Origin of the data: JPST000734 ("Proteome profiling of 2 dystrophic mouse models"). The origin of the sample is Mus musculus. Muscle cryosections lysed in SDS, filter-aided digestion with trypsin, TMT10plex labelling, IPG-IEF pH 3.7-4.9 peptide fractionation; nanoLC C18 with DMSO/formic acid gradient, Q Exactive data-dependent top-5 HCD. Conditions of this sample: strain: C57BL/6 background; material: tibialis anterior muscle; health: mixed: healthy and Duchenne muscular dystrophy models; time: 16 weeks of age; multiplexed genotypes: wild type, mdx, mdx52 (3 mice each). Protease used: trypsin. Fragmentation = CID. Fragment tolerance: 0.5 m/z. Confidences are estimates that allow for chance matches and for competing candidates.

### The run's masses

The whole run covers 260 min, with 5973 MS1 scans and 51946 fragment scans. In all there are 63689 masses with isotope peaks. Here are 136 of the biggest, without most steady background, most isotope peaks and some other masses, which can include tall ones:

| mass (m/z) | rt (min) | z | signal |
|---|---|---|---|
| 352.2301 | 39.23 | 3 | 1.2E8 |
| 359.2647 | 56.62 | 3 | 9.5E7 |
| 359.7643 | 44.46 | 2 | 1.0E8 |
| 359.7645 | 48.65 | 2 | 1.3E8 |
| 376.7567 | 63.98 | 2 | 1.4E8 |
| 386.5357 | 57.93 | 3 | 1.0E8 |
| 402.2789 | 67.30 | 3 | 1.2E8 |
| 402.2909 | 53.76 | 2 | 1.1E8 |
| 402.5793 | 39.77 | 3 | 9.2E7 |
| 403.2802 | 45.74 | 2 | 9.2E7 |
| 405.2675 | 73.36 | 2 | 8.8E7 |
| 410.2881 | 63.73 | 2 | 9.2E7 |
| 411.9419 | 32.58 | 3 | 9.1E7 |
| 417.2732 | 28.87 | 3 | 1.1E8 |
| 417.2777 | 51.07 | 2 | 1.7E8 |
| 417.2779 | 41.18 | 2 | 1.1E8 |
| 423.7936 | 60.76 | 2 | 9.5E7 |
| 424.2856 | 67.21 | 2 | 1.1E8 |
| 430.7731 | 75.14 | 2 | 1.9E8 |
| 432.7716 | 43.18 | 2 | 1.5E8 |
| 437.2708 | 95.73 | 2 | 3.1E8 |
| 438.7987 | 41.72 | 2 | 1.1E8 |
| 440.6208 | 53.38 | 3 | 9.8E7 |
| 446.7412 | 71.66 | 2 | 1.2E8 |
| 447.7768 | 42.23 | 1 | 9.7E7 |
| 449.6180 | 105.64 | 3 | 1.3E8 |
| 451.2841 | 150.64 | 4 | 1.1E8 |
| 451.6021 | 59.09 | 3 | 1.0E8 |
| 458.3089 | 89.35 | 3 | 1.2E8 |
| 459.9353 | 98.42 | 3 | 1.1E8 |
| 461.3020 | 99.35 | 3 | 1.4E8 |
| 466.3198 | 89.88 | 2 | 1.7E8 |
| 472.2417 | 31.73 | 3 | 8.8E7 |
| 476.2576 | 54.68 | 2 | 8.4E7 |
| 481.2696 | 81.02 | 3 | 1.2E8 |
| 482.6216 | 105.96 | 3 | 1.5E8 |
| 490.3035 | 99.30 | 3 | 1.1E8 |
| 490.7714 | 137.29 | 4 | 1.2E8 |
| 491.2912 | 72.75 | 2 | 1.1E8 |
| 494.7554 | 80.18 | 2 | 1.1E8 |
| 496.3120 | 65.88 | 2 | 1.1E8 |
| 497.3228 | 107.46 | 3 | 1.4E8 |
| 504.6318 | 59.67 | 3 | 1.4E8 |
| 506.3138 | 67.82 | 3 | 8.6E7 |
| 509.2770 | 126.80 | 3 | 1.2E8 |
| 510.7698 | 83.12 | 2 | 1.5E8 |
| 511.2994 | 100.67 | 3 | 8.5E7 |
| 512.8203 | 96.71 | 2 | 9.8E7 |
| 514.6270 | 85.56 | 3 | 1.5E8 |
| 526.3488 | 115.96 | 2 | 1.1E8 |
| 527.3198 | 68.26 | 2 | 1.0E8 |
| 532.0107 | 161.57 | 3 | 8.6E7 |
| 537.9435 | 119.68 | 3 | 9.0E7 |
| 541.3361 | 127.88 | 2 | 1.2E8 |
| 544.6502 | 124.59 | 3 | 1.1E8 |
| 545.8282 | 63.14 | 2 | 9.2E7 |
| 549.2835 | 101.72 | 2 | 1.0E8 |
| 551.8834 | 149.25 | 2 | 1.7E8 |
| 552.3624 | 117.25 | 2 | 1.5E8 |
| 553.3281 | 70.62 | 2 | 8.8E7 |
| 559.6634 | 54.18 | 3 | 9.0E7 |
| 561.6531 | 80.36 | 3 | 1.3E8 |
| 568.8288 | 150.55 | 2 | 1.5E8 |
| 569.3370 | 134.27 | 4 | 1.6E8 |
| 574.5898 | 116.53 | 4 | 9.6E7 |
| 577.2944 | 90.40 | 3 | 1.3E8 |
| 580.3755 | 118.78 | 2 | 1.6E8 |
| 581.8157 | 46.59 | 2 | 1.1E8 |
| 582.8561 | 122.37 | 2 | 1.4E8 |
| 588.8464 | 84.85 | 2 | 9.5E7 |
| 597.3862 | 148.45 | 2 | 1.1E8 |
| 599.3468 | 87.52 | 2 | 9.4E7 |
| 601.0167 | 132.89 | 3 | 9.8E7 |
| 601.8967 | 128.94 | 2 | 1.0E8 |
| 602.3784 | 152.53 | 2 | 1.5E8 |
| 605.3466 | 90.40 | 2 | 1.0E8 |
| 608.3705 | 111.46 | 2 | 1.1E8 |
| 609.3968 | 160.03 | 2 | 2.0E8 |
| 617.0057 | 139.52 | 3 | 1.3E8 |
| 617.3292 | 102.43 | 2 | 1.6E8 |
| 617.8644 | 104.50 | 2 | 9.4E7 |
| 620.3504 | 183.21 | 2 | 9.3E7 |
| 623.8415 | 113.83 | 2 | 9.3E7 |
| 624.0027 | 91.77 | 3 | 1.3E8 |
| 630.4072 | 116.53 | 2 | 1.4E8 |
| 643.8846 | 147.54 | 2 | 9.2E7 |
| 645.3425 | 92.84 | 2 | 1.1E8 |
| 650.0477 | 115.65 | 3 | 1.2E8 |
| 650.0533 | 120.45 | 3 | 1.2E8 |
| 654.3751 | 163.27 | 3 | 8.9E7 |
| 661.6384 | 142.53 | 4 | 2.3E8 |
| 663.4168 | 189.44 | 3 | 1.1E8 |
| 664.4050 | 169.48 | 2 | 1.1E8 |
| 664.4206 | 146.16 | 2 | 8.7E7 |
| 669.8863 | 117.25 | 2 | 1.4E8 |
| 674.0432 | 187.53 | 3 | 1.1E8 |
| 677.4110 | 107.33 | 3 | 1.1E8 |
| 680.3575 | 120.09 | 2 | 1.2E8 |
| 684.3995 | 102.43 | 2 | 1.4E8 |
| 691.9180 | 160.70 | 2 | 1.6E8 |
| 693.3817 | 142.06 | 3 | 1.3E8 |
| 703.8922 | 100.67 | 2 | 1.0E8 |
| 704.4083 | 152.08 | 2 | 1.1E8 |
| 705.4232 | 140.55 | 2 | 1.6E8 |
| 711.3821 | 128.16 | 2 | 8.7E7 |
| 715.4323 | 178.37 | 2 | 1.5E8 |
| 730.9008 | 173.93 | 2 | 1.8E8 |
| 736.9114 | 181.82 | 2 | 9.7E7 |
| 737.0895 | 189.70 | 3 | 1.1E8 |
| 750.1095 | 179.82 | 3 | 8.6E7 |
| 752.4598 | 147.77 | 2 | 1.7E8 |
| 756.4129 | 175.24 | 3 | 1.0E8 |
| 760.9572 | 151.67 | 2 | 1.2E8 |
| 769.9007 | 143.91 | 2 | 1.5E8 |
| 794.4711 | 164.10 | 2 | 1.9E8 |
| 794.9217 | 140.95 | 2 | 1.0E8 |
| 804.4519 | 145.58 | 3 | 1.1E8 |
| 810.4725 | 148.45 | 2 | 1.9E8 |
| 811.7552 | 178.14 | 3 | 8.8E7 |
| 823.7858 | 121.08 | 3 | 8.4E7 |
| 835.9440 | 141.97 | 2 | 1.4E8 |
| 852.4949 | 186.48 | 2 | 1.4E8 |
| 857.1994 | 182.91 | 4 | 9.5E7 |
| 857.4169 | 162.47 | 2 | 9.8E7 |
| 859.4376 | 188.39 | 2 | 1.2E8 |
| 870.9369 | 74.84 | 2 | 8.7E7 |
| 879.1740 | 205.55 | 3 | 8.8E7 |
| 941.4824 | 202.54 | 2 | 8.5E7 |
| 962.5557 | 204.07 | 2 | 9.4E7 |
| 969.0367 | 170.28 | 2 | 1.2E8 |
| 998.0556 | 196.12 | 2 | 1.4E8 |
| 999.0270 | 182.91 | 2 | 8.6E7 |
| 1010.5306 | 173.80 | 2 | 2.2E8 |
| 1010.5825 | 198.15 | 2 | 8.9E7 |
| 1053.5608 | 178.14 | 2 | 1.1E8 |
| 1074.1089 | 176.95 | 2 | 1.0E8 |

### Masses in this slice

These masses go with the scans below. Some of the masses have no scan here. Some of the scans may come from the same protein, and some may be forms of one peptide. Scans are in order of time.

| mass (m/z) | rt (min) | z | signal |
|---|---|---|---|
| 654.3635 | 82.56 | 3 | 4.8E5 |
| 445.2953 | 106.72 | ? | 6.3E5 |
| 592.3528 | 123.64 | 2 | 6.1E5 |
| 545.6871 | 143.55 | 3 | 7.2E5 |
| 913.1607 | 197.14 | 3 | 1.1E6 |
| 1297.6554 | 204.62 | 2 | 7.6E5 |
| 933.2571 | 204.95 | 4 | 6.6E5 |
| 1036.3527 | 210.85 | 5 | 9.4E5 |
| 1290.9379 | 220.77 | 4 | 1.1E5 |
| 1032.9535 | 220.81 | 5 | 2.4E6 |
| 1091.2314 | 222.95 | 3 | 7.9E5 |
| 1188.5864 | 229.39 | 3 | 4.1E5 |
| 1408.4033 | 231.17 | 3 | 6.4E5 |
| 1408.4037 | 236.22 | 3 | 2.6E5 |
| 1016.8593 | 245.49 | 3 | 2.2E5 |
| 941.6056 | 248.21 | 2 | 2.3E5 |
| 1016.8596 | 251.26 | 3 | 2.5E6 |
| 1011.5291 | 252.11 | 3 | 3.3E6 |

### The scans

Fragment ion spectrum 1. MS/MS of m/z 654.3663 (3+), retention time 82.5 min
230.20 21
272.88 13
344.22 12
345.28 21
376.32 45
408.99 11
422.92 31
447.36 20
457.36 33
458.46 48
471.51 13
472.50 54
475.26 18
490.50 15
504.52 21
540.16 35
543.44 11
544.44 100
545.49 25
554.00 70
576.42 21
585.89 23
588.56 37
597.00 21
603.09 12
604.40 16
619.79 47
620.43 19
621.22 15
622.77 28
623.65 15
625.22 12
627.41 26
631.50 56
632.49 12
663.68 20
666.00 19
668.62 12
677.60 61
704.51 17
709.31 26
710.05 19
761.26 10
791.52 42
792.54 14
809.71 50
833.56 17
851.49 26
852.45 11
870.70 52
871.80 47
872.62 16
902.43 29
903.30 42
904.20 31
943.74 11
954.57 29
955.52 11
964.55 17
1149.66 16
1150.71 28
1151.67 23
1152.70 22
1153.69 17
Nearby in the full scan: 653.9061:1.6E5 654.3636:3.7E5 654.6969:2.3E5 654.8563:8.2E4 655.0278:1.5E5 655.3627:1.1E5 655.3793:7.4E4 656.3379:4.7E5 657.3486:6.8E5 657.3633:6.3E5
Suggested sequence: (tmt)-K(tmt)SM(ox)SVYC(cam)SPAK(tmt) (high)
Fragment assignments: 272.88 is y3++, 376.32 is y1, 447.36 is y2, 504.52 is b5++, 544.44 is y3, 545.49 is y3 isotope, 585.89 is b6++, 631.50 is y4, 632.49 is y4 isotope, 666.00 is b7++, 709.31 is b8++, 791.52 is y5, 792.54 is y5 isotope, 954.57 is y6, 955.52 is y6 isotope

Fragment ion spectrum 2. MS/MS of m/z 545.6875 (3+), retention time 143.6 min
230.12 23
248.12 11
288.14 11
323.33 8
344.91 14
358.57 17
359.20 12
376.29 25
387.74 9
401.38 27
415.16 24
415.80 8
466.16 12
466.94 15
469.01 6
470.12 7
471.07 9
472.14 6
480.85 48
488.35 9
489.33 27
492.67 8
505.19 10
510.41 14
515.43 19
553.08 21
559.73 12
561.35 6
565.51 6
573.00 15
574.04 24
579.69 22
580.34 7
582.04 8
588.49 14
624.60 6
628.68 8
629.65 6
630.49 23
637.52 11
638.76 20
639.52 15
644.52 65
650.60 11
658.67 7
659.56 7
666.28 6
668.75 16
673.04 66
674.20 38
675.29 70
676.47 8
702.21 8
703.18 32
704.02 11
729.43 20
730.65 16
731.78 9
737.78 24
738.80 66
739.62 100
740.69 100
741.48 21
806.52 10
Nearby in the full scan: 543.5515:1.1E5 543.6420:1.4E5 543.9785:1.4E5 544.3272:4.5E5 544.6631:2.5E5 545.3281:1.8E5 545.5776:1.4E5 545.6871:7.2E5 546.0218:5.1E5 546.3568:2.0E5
Suggested sequence: (tmt)-EK(tmt)IMSVIK(tmt) (very high)
Fragment assignments: 376.29 is y1, 480.85 is b4++, 489.33 is y2, 574.04 is b6++, 588.49 is y3, 675.29 is y4, 676.47 is y4 isotope, 806.52 is y5

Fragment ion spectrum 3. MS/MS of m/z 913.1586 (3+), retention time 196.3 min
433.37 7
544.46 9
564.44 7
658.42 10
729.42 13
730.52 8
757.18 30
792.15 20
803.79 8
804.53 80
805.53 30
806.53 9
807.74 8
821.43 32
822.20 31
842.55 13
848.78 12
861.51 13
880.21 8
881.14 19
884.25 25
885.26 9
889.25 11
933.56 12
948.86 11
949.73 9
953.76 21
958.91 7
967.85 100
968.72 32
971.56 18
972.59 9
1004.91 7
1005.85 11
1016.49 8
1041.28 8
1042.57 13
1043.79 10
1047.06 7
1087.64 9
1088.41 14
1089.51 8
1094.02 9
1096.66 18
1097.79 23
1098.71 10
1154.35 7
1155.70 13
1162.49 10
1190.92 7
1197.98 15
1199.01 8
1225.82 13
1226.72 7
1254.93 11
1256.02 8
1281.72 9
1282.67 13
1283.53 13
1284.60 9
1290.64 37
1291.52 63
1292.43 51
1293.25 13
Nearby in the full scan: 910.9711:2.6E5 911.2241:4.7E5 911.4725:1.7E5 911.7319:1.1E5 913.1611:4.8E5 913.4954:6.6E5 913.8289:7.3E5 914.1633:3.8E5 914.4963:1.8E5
Suggested sequence: (tmt)-NAENAIEALK(tmt)EYEPE(me)MGK(tmt) (high)
Fragment assignments: 433.37 is y2, 544.46 is b3, 564.44 is y3, 658.42 is b4, 729.42 is b5, 730.52 is b5 isotope, 757.18 is b10++, 792.15 is y9++, 804.53 is y5, 805.53 is y5 isotope, 821.43 is b11++, 842.55 is b6, 848.78 is y10++, 884.25 is y11++, 933.56 is y6, 948.86 is y12++, 967.85 is b13++, 971.56 is b7, 972.59 is b7 isotope, 1042.57 is b8, 1087.64 is b15++, 1096.66 is y7, 1097.79 is y15++, 1155.70 is b9, 1162.49 is y16++, 1197.98 is y17++, 1225.82 is y8, 1226.72 is y8 isotope

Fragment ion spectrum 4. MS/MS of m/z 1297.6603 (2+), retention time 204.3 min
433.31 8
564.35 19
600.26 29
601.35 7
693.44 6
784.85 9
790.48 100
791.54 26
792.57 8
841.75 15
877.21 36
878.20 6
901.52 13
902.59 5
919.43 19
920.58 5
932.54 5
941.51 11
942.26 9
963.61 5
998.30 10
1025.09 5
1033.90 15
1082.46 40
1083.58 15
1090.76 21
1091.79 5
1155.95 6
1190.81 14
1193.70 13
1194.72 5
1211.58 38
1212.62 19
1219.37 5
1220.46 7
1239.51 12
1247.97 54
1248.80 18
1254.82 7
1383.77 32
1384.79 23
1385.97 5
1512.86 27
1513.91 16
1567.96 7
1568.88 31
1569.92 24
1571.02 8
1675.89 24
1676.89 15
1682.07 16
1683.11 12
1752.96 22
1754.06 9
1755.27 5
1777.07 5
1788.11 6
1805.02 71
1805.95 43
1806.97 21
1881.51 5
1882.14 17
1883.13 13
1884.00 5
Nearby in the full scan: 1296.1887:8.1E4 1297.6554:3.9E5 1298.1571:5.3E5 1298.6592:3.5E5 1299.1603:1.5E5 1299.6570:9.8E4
Against scan 3, the neutral mass is about 143.15 Da lighter. Shared peaks include that scan's y2 and y3. Shifted by that mass, divided by the ion's charge: that scan's y6 to 790.48 (y5 here), y8 to 1082.46 (y7 here), y12++ to 877.21, y16++ to 1090.76.
Suggested sequence: (tmt)-NAENAIEALK(succ)EYEPEMGK(tmt) (high)
Fragment assignments: 433.31 is y2, 564.35 is y3, 693.44 is y4, 790.48 is y5, 791.54 is y5 isotope, 877.21 is y12++, 901.52 is y6-H2O, 902.59 is y6-H2O isotope, 919.43 is y6, 920.58 is y6 isotope, 1082.46 is y7, 1083.58 is y7 isotope, 1090.76 is y16++, 1193.70 is y8-H2O, 1194.72 is y8-H2O isotope, 1211.58 is y8, 1212.62 is y8 isotope, 1383.77 is b10, 1384.79 is b10 isotope, 1512.86 is b11, 1513.91 is b11 isotope, 1675.89 is b12, 1676.89 is b12 isotope, 1752.96 is y12, 1754.06 is y12 isotope, 1777.07 is a13, 1805.02 is b13, 1805.95 is b13 isotope

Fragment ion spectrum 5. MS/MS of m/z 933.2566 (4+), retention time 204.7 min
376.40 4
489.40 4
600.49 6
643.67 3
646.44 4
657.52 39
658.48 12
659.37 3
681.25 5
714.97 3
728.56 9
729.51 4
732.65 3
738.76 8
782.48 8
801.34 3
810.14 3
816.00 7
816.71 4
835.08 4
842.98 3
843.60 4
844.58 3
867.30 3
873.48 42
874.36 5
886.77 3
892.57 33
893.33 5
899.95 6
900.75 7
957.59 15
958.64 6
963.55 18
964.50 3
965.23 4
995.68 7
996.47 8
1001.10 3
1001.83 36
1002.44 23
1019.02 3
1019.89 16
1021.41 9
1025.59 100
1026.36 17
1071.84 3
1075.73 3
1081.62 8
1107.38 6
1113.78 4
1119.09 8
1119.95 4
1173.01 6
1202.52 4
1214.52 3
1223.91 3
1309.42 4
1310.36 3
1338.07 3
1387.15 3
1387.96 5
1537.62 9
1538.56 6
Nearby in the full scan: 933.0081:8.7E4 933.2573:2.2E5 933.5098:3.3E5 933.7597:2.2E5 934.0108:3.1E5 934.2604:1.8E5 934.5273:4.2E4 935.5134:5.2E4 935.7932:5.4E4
Suggested sequence: (tmt)-SK(tmt)IVEYLQSYDE(me)ITAMTGDGVNDAPALK(tmt) (very low) or (tmt)-SK(tmt)IVEYLQSYD(me)EITAMTGDGVNDAPALK(tmt) (very low) or (tmt)-SK(tmt)IVE(me)YLQSYDEITAMTGDGVNDAPALK(tmt) (very low)
Fragment assignments under the best match: 376.40 is y1, 489.40 is y2, 657.52 is y4, 658.48 is y4 isotope, 728.56 is y5, 729.51 is y5 isotope, 843.60 is y6, 886.77 is b4, 957.59 is y7, 958.64 is y7 isotope, 1021.41 is b13++, 1071.84 is b14++, 1107.38 is b15++, 1113.78 is y9, 1309.42 is b19++, 1537.62 is b24++

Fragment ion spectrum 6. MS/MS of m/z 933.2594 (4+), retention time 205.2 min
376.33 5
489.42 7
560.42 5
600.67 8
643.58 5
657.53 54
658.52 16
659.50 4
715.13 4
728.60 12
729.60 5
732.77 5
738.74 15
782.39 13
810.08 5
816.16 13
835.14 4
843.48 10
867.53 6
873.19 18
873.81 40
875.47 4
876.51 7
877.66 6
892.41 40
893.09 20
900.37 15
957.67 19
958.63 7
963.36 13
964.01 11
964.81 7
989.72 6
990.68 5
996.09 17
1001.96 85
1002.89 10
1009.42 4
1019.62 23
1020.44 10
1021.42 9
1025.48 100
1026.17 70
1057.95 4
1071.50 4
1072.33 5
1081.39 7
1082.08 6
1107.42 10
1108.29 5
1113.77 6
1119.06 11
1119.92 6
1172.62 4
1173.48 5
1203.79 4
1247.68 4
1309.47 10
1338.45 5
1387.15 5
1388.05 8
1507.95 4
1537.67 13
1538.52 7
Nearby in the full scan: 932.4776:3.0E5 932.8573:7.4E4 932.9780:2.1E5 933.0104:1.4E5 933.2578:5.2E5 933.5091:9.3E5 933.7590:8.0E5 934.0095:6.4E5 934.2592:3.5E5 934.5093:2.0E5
Suggested sequence: not identified

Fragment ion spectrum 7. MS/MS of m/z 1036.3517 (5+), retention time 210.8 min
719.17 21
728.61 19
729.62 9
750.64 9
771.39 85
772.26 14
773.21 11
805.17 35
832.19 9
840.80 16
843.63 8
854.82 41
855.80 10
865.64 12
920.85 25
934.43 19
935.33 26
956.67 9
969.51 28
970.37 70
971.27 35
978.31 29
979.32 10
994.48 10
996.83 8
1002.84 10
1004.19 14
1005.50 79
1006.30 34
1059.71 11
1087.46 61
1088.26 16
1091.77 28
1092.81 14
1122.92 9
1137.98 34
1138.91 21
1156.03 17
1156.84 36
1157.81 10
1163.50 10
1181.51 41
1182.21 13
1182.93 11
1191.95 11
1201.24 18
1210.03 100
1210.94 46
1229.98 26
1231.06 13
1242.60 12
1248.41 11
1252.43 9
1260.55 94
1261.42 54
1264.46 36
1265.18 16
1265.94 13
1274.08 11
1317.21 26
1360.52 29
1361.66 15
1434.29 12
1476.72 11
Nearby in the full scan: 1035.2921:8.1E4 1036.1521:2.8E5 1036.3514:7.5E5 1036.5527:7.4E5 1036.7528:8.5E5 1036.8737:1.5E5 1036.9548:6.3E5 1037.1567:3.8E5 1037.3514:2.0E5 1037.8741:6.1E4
Suggested sequence: (tmt)-M(ox)FIIDK(tmt)VDGDVC(cam)SLNEFSITGSTYAPEGEVLK(tmt)N(deam)DK(tmt)PVR (moderate) or (tmt)-M(ox)FIIDK(tmt)VDGDVC(cam)SLNEFSITGSTYAPEGEVLK(tmt)NDK(tmt)PVR as its M+1 isotope (very low)
Fragment assignments under the best match: 719.17 is b8++, 728.61 is y4, 729.62 is y4 isotope, 750.64 is b4, 805.17 is b10++, 843.63 is y5, 854.82 is b11++, 865.64 is b5, 1091.77 is b15++, 1260.55 is y19++, 1317.21 is y20++, 1434.29 is y22++

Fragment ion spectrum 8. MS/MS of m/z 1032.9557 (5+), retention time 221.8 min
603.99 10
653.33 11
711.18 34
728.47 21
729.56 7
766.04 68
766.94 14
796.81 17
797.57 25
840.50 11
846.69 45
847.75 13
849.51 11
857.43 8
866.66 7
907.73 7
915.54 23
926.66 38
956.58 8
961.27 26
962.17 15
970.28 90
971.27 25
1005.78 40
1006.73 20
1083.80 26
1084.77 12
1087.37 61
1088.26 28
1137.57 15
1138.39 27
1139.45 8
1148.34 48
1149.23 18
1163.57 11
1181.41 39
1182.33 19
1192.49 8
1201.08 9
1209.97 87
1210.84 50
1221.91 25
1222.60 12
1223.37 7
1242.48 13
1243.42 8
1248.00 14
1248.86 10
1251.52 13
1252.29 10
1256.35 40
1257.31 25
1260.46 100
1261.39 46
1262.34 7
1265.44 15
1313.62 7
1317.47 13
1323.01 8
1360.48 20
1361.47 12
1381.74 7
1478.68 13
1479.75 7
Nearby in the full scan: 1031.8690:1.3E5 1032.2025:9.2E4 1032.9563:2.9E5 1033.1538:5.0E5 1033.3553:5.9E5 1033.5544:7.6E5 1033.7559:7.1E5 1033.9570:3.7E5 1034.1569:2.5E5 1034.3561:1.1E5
Suggested sequence: (tmt)-MFIIDK(tmt)VDGDVC(cam)SLNEFSITGSTYAPEGEVLK(tmt)NDK(tmt)PVR (very high)
Fragment assignments: 603.99 is b6++, 653.33 is b7++, 711.18 is b8++, 728.47 is y4, 729.56 is y4 isotope, 846.69 is b11++, 849.51 is b5, 926.66 is b12++, 956.58 is y22+++, 970.28 is b13++ or y13++, 1005.78 is y14++, 1083.80 is b15++, 1087.37 is y15++, 1148.34 is b16++, 1181.41 is y17++, 1209.97 is y18++, 1221.91 is b17++, 1260.46 is y19++, 1265.44 is b18++, 1360.48 is y21++, 1478.68 is b34+++

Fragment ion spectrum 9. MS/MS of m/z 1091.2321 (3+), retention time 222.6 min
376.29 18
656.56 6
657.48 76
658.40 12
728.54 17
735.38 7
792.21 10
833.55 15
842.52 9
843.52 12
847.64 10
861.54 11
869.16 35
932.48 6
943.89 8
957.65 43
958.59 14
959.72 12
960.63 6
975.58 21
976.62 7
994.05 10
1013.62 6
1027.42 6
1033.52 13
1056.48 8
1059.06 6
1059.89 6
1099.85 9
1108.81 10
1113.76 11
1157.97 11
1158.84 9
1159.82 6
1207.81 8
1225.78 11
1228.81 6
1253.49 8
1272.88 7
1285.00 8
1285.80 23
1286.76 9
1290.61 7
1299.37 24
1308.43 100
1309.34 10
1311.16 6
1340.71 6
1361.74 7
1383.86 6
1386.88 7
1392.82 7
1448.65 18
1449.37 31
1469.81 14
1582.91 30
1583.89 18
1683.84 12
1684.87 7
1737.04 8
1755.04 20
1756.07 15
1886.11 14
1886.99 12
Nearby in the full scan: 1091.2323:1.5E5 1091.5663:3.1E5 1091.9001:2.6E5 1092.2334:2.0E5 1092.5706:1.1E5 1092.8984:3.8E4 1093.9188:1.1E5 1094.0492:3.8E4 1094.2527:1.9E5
Suggested sequence: (tmt)-IVEYLQSYDEITAMTGDGVNDAPALK(tmt) (very high)
Fragment assignments: 376.29 is y1, 657.48 is y4, 658.40 is y4 isotope, 728.54 is y5, 735.38 is b10++, 792.21 is b11++, 842.52 is b12++, 843.52 is y6, 847.64 is b5, 869.16 is b13-H2O++, 943.89 is b14++, 957.65 is y7, 975.58 is b6, 976.62 is b6 isotope, 994.05 is b15++, 1013.62 is b16-H2O++, 1099.85 is b18-H2O++, 1108.81 is b18++, 1113.76 is y9, 1157.97 is b19++, 1207.81 is b8-H2O, 1225.78 is b8, 1228.81 is y10, 1272.88 is b21++, 1285.80 is y11, 1286.76 is y11 isotope, 1299.37 is b22-H2O++, 1308.43 is b22++, 1340.71 is b9, 1386.88 is y12, 1448.65 is b25++, 1469.81 is b10, 1582.91 is b11, 1583.89 is b11 isotope, 1683.84 is b12, 1684.87 is b12 isotope, 1737.04 is b13-H2O, 1755.04 is b13, 1756.07 is b13 isotope, 1886.11 is b14, 1886.99 is b14 isotope

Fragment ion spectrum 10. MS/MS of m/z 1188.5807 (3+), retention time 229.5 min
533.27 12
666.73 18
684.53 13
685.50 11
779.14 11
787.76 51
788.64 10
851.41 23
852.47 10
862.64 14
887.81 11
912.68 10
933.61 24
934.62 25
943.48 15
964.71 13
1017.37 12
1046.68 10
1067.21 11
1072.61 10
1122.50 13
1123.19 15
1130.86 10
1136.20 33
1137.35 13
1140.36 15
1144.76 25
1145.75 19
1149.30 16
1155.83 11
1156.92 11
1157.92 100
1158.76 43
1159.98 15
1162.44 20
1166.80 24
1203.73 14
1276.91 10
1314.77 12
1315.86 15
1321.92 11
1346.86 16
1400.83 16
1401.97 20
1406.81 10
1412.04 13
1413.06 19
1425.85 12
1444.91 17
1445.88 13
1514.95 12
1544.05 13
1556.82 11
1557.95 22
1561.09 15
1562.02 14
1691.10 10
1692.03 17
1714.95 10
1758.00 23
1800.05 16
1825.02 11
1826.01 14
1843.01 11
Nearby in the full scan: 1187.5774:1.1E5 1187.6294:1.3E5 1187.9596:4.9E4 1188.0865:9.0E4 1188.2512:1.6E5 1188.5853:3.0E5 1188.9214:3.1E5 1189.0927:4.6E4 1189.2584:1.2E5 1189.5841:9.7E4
Suggested sequence: unassigned

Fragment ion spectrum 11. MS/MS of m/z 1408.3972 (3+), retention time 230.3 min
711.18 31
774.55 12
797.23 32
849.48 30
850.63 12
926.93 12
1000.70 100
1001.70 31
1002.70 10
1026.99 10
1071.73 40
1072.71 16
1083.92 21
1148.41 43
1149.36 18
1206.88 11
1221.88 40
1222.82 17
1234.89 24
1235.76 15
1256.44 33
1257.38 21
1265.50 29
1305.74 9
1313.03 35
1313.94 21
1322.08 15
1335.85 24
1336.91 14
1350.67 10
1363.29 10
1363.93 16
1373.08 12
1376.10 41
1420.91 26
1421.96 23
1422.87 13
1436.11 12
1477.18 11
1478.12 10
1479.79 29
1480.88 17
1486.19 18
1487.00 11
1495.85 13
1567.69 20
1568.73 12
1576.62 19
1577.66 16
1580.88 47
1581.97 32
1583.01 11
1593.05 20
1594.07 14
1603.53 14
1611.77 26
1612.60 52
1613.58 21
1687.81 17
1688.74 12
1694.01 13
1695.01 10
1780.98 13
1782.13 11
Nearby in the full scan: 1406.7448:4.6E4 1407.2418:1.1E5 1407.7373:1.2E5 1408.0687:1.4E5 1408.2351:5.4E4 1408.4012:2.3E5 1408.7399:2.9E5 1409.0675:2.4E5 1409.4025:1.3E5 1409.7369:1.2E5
Against scan 8, the neutral mass is about 937.57 Da lighter. Recurring here: that scan's b5, b8++ and b16++.
Suggested sequence: (tmt)-MFIIDK(tmt)VDGDVC(cam)SLN(deam)EFSITGSTYAPEGEVLK(tmt) (low)
Fragment assignments: 711.18 is b8++, 774.55 is y5, 797.23 is b10++, 849.48 is b5, 850.63 is b5 isotope, 1000.70 is y7, 1001.70 is y7 isotope, 1071.73 is y8, 1072.71 is y8 isotope, 1148.41 is b16++, 1206.88 is b6, 1234.89 is y9, 1235.76 is y9 isotope, 1305.74 is b7, 1335.85 is y10, 1336.91 is y10 isotope, 1363.93 is b20-H2O++, 1373.08 is b20++, 1420.91 is b8, 1421.96 is b8 isotope, 1422.87 is y11, 1479.79 is y12, 1480.88 is y12 isotope, 1580.88 is y13, 1581.97 is y13 isotope, 1593.05 is b10, 1594.07 is b10 isotope, 1603.53 is b25-H2O++, 1612.60 is b25++, 1687.81 is y27++, 1694.01 is y14, 1695.01 is y14 isotope, 1780.98 is y15, 1782.13 is y15 isotope

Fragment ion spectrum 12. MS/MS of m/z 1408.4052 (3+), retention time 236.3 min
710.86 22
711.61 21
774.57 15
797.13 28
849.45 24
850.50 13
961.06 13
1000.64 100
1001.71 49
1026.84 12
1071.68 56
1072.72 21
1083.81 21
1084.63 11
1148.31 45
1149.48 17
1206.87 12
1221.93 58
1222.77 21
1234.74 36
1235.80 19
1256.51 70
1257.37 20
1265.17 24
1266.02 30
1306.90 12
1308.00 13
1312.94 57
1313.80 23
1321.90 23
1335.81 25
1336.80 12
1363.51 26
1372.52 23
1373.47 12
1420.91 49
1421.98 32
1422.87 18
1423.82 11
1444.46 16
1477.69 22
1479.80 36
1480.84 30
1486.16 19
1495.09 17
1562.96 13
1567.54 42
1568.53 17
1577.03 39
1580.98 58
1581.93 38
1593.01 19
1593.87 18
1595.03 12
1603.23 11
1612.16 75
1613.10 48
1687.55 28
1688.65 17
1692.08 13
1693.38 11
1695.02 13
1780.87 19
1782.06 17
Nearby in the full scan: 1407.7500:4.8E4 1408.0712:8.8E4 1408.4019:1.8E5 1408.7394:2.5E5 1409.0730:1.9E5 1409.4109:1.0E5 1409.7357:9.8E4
Suggested sequence: (tmt)-MFIIDK(tmt)VDGDVC(cam)SLNEFSITGSTYAPEGEVLK(tmt) as its M+1 isotope (moderate) or (tmt)-MFIIDK(tmt)VDGDVC(cam)SLN(deam)EFSITGSTYAPEGEVLK(tmt) (very low)
Fragment assignments under the best match: 774.57 is y5, 797.13 is b10++, 849.45 is b5, 850.50 is b5 isotope, 1000.64 is y7, 1001.71 is y7 isotope, 1026.84 is b14++, 1071.68 is y8, 1072.72 is y8 isotope, 1083.81 is b15++, 1148.31 is b16++, 1206.87 is b6, 1221.93 is b17++, 1234.74 is y9, 1235.80 is y9 isotope, 1265.17 is b18++, 1306.90 is y22-H2O++, 1312.94 is b19-H2O++, 1321.90 is b19++, 1335.81 is y10, 1336.80 is y10 isotope, 1372.52 is b20++, 1420.91 is b8, 1421.98 is b8 isotope, 1444.46 is b22++, 1479.80 is y12, 1480.84 is y12 isotope, 1495.09 is b23++, 1567.54 is b24-H2O++, 1580.98 is y13, 1581.93 is y13 isotope, 1593.01 is b10, 1593.87 is b10 isotope, 1612.16 is b25++, 1687.55 is y27++, 1692.08 is b11, 1780.87 is y15, 1782.06 is y15 isotope

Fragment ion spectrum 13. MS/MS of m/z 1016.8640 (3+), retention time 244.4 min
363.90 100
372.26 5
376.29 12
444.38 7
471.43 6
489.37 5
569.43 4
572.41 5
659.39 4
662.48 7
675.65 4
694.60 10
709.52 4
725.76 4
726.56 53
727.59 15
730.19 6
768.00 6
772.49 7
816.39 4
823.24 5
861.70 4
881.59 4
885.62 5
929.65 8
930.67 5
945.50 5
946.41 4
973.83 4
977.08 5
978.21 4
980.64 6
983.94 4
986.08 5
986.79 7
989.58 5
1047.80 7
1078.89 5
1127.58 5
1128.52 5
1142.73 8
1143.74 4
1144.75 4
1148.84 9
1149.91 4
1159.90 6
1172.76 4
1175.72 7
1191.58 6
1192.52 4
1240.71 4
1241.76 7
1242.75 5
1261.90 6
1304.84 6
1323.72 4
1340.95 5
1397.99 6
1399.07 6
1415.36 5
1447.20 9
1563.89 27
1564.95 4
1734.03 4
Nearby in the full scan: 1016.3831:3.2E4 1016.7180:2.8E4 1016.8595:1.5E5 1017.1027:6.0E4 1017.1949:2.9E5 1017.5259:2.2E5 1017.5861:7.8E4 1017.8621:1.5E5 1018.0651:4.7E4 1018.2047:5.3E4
Suggested sequence: (tmt)-FM(ox)EYEMDLTFVGVVGMLDPPRK(tmt) (very high)
Fragment assignments: 363.90 is y4++, 376.29 is y1, 694.60 is b9-H2O++, 709.52 is y4-NH3, 726.56 is y4, 727.59 is y4 isotope, 816.39 is b4, 929.65 is y15++, 945.50 is b5, 946.41 is b5 isotope, 1142.73 is y8, 1143.74 is y8 isotope, 1191.58 is b7, 1192.52 is b7 isotope, 1241.76 is y9, 1242.75 is y9 isotope, 1340.95 is y10, 1397.99 is y11, 1399.07 is y11 isotope

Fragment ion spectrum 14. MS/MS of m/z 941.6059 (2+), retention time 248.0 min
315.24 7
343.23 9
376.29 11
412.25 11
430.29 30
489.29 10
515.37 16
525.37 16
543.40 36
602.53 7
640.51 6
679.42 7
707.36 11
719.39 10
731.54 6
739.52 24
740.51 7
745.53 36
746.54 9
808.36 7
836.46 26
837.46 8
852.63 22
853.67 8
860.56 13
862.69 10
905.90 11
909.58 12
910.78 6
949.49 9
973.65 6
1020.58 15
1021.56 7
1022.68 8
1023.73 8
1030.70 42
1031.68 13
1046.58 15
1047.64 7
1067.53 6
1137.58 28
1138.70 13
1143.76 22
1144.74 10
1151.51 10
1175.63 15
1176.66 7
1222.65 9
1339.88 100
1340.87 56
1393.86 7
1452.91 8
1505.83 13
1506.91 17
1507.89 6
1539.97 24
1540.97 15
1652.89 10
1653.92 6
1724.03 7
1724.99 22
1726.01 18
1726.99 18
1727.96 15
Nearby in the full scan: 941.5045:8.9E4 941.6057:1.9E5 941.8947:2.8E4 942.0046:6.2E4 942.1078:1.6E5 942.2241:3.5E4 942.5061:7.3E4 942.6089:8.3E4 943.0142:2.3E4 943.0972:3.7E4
Suggested sequence: (tmt)-ISLPVIGLDE(me)LLK(tmt) (high)
Fragment assignments: 315.24 is a1, 343.23 is b1, 376.29 is y1, 412.25 is b2-H2O, 430.29 is b2, 489.29 is y2, 515.37 is a3, 525.37 is b3-H2O, 543.40 is b3, 602.53 is y3, 640.51 is b4, 739.52 is b5, 740.51 is b5 isotope, 745.53 is y4, 746.54 is y4 isotope, 852.63 is b6, 853.67 is b6 isotope, 860.56 is y5, 909.58 is b7, 910.78 is b7 isotope, 973.65 is y6, 1022.68 is b8, 1030.70 is y7, 1031.68 is y7 isotope, 1143.76 is y8, 1144.74 is y8 isotope, 1339.88 is y10, 1340.87 is y10 isotope, 1393.86 is b11, 1452.91 is y11, 1506.91 is b12, 1507.89 is b12 isotope, 1539.97 is y12, 1540.97 is y12 isotope

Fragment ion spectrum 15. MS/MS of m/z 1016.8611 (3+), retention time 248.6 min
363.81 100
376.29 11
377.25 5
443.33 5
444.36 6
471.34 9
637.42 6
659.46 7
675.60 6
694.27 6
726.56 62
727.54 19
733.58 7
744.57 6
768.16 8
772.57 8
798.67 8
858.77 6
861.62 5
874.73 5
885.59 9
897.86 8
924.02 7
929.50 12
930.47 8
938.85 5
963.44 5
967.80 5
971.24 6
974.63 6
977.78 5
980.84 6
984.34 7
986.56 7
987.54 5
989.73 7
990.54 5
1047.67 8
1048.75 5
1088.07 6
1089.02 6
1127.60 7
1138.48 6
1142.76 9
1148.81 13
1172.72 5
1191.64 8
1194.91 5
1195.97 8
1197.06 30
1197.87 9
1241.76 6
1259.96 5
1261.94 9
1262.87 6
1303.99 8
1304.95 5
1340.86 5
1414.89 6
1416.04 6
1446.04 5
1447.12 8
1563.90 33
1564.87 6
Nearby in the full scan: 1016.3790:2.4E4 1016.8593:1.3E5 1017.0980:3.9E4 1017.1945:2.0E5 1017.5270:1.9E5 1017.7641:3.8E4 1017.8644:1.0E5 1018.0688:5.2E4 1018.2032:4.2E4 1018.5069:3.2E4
Same precursor as scan 13, but 4 min later. A modification may sit on another residue here, which would move the fragments between the two sites. The peaks in common include that scan's b7, y1, y4, y4++, y8, y9 and y10.
Suggested sequence: (tmt)-FMEYEM(ox)DLTFVGVVGMLDPPRK(tmt) (moderate) or (tmt)-FM(ox)EYEMDLTFVGVVGMLDPPRK(tmt) (very low)
Fragment assignments under the best match: 363.81 is y4++, 376.29 is y1, 637.42 is b3, 726.56 is y4, 727.54 is y4 isotope, 885.59 is y21-H2O+++, 929.50 is b5, 930.47 is b5 isotope, 1142.76 is y8, 1191.64 is b7, 1241.76 is y9, 1340.86 is y10

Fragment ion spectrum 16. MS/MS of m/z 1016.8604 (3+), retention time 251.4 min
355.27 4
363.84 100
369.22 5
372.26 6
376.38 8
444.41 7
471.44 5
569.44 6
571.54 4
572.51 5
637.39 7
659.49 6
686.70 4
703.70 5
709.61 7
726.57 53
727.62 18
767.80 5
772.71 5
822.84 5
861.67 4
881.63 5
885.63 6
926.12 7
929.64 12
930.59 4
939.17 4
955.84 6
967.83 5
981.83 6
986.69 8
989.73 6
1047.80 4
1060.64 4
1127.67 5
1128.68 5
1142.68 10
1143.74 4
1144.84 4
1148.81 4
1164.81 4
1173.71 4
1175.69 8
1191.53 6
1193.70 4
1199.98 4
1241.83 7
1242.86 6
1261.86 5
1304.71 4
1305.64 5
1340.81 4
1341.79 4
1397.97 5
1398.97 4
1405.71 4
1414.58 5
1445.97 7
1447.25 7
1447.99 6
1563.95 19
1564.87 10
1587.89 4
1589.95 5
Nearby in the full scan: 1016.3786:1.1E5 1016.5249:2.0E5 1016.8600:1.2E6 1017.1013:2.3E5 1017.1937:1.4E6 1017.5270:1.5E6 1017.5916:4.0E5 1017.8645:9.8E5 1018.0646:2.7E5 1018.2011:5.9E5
Same precursor as scan 13, but 7 min later. A modification may sit on another residue here, which would move the fragments between the two sites. Shared peaks include that scan's b7, y1, y4, y4++, y8, y9, y10 and y11.
Suggested sequence: (tmt)-FMEYEM(ox)DLTFVGVVGMLDPPRK(tmt) (high) or (tmt)-FM(ox)EYEMDLTFVGVVGMLDPPRK(tmt) (very low)
Fragment assignments under the best match: 363.84 is y4++, 376.38 is y1, 637.39 is b3, 726.57 is y4, 727.62 is y4 isotope, 929.64 is y15++ or b5, 1060.64 is y17++, 1142.68 is y8, 1143.74 is y8 isotope, 1191.53 is b7, 1241.83 is y9, 1242.86 is y9 isotope, 1304.71 is b8, 1340.81 is y10, 1397.97 is y11, 1398.97 is y11 isotope, 1405.71 is b9

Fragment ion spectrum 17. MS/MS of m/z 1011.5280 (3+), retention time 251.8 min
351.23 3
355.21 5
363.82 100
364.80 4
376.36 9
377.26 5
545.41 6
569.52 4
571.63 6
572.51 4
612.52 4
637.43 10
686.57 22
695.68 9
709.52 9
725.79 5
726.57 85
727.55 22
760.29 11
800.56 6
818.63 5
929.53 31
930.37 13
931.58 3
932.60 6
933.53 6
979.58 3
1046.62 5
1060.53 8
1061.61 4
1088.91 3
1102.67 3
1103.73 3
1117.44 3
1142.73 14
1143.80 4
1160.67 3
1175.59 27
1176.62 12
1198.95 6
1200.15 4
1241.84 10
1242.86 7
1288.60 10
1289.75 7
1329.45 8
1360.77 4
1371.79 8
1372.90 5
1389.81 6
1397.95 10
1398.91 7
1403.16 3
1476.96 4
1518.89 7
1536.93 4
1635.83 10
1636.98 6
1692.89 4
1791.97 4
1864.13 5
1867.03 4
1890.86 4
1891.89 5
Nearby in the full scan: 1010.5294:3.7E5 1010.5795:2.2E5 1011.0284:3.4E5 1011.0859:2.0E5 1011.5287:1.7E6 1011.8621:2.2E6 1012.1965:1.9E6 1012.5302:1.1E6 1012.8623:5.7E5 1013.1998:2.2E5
Compared with scan 16, this peptide measures about 16.00 Da lighter. The peaks in common include that scan's b3, y1, y4, y4++, y8, y9 and y11. Moved by the same mass: that scan's b7 to 1175.59, b8 to 1288.60, b9 to 1389.81.
Suggested sequence: (tmt)-FMEYEMDLTFVGVVGMLDPPRK(tmt) (very high)
Fragment assignments: 363.82 is y4++, 376.36 is y1, 612.52 is y3-NH3, 637.43 is b3, 695.68 is b9++, 709.52 is y4-NH3, 726.57 is y4, 727.55 is y4 isotope, 800.56 is b4, 818.63 is b11++, 929.53 is b5, 930.37 is b5 isotope, 1060.53 is b6, 1061.61 is b6 isotope, 1117.44 is y18++, 1142.73 is y8, 1143.80 is y8 isotope, 1175.59 is b7, 1176.62 is b7 isotope, 1198.95 is y19++, 1241.84 is y9, 1242.86 is y9 isotope, 1288.60 is b8, 1289.75 is b8 isotope, 1329.45 is b21++, 1371.79 is b9-H2O, 1372.90 is b9-H2O isotope, 1389.81 is b9, 1397.95 is y11, 1398.91 is y11 isotope, 1635.83 is b11, 1636.98 is b11 isotope, 1692.89 is b12, 1791.97 is b13, 1890.86 is b14, 1891.89 is b14 isotope

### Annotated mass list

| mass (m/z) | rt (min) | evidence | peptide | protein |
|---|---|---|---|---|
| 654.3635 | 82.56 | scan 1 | (tmt)-K(tmt)SM(ox)SVYC(cam)SPAK(tmt) | Atp2a1 |
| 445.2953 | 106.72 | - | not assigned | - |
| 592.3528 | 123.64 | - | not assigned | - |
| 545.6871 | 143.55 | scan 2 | (tmt)-EK(tmt)IMSVIK(tmt) | Atp2a1 |
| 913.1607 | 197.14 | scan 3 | (tmt)-NAENAIEALK(tmt)EYEPE(me)MGK(tmt) | Atp2a1 (or a close relative) |
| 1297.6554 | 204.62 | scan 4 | (tmt)-NAENAIEALK(succ)EYEPEMGK(tmt) | Atp2a1 (or a close relative) |
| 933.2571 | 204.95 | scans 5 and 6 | (tmt)-SK(tmt)IVEYLQSYDE(me)ITAMTGDGVNDAPALK(tmt) (only a guess) | Atp2a1, if the peptide is right |
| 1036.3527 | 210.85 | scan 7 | (tmt)-M(ox)FIIDK(tmt)VDGDVC(cam)SLNEFSITGSTYAPEGEVLK(tmt)N(deam)DK(tmt)PVR (uncertain) | Atp2a1, if the peptide is right |
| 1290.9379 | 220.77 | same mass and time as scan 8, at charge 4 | (tmt)-MFIIDK(tmt)VDGDVC(cam)SLNEFSITGSTYAPEGEVLK(tmt)NDK(tmt)PVR | Atp2a1 |
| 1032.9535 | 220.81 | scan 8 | (tmt)-MFIIDK(tmt)VDGDVC(cam)SLNEFSITGSTYAPEGEVLK(tmt)NDK(tmt)PVR | Atp2a1 |
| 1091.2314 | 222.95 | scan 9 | (tmt)-IVEYLQSYDEITAMTGDGVNDAPALK(tmt) | Atp2a1 |
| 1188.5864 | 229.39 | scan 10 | not assigned | - |
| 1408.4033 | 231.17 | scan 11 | (tmt)-MFIIDK(tmt)VDGDVC(cam)SLN(deam)EFSITGSTYAPEGEVLK(tmt) (uncertain) | Atp2a1, if the peptide is right |
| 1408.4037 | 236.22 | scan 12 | (tmt)-MFIIDK(tmt)VDGDVC(cam)SLNEFSITGSTYAPEGEVLK(tmt) as its M+1 isotope (uncertain) | Atp2a1 |
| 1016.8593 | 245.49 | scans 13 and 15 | (tmt)-FM(ox)EYEMDLTFVGVVGMLDPPRK(tmt) | Atp2a1 |
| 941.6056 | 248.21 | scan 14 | (tmt)-ISLPVIGLDE(me)LLK(tmt) | Atp2a1 |
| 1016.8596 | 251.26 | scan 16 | (tmt)-FMEYEM(ox)DLTFVGVVGMLDPPRK(tmt) (site uncertain) | Atp2a1 |
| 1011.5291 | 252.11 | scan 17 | (tmt)-FMEYEMDLTFVGVVGMLDPPRK(tmt) | Atp2a1 |

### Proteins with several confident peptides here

- Scans 1, 2, 3, 4, 8, 9, 12, 13, 14, 15, 16 and 17: 8 peptides of Sarcoplasmic/endoplasmic reticulum calcium ATPase 1 (Atp2a1, Q8R429). These scans cover residues 111-128, 366-403, 492-502, 543-550, 584-605, 687-712 and 973-985 of its 994 residues. 1 of the peptides could also come from a close relative. Scans 5, 7 and 11 may belong here too.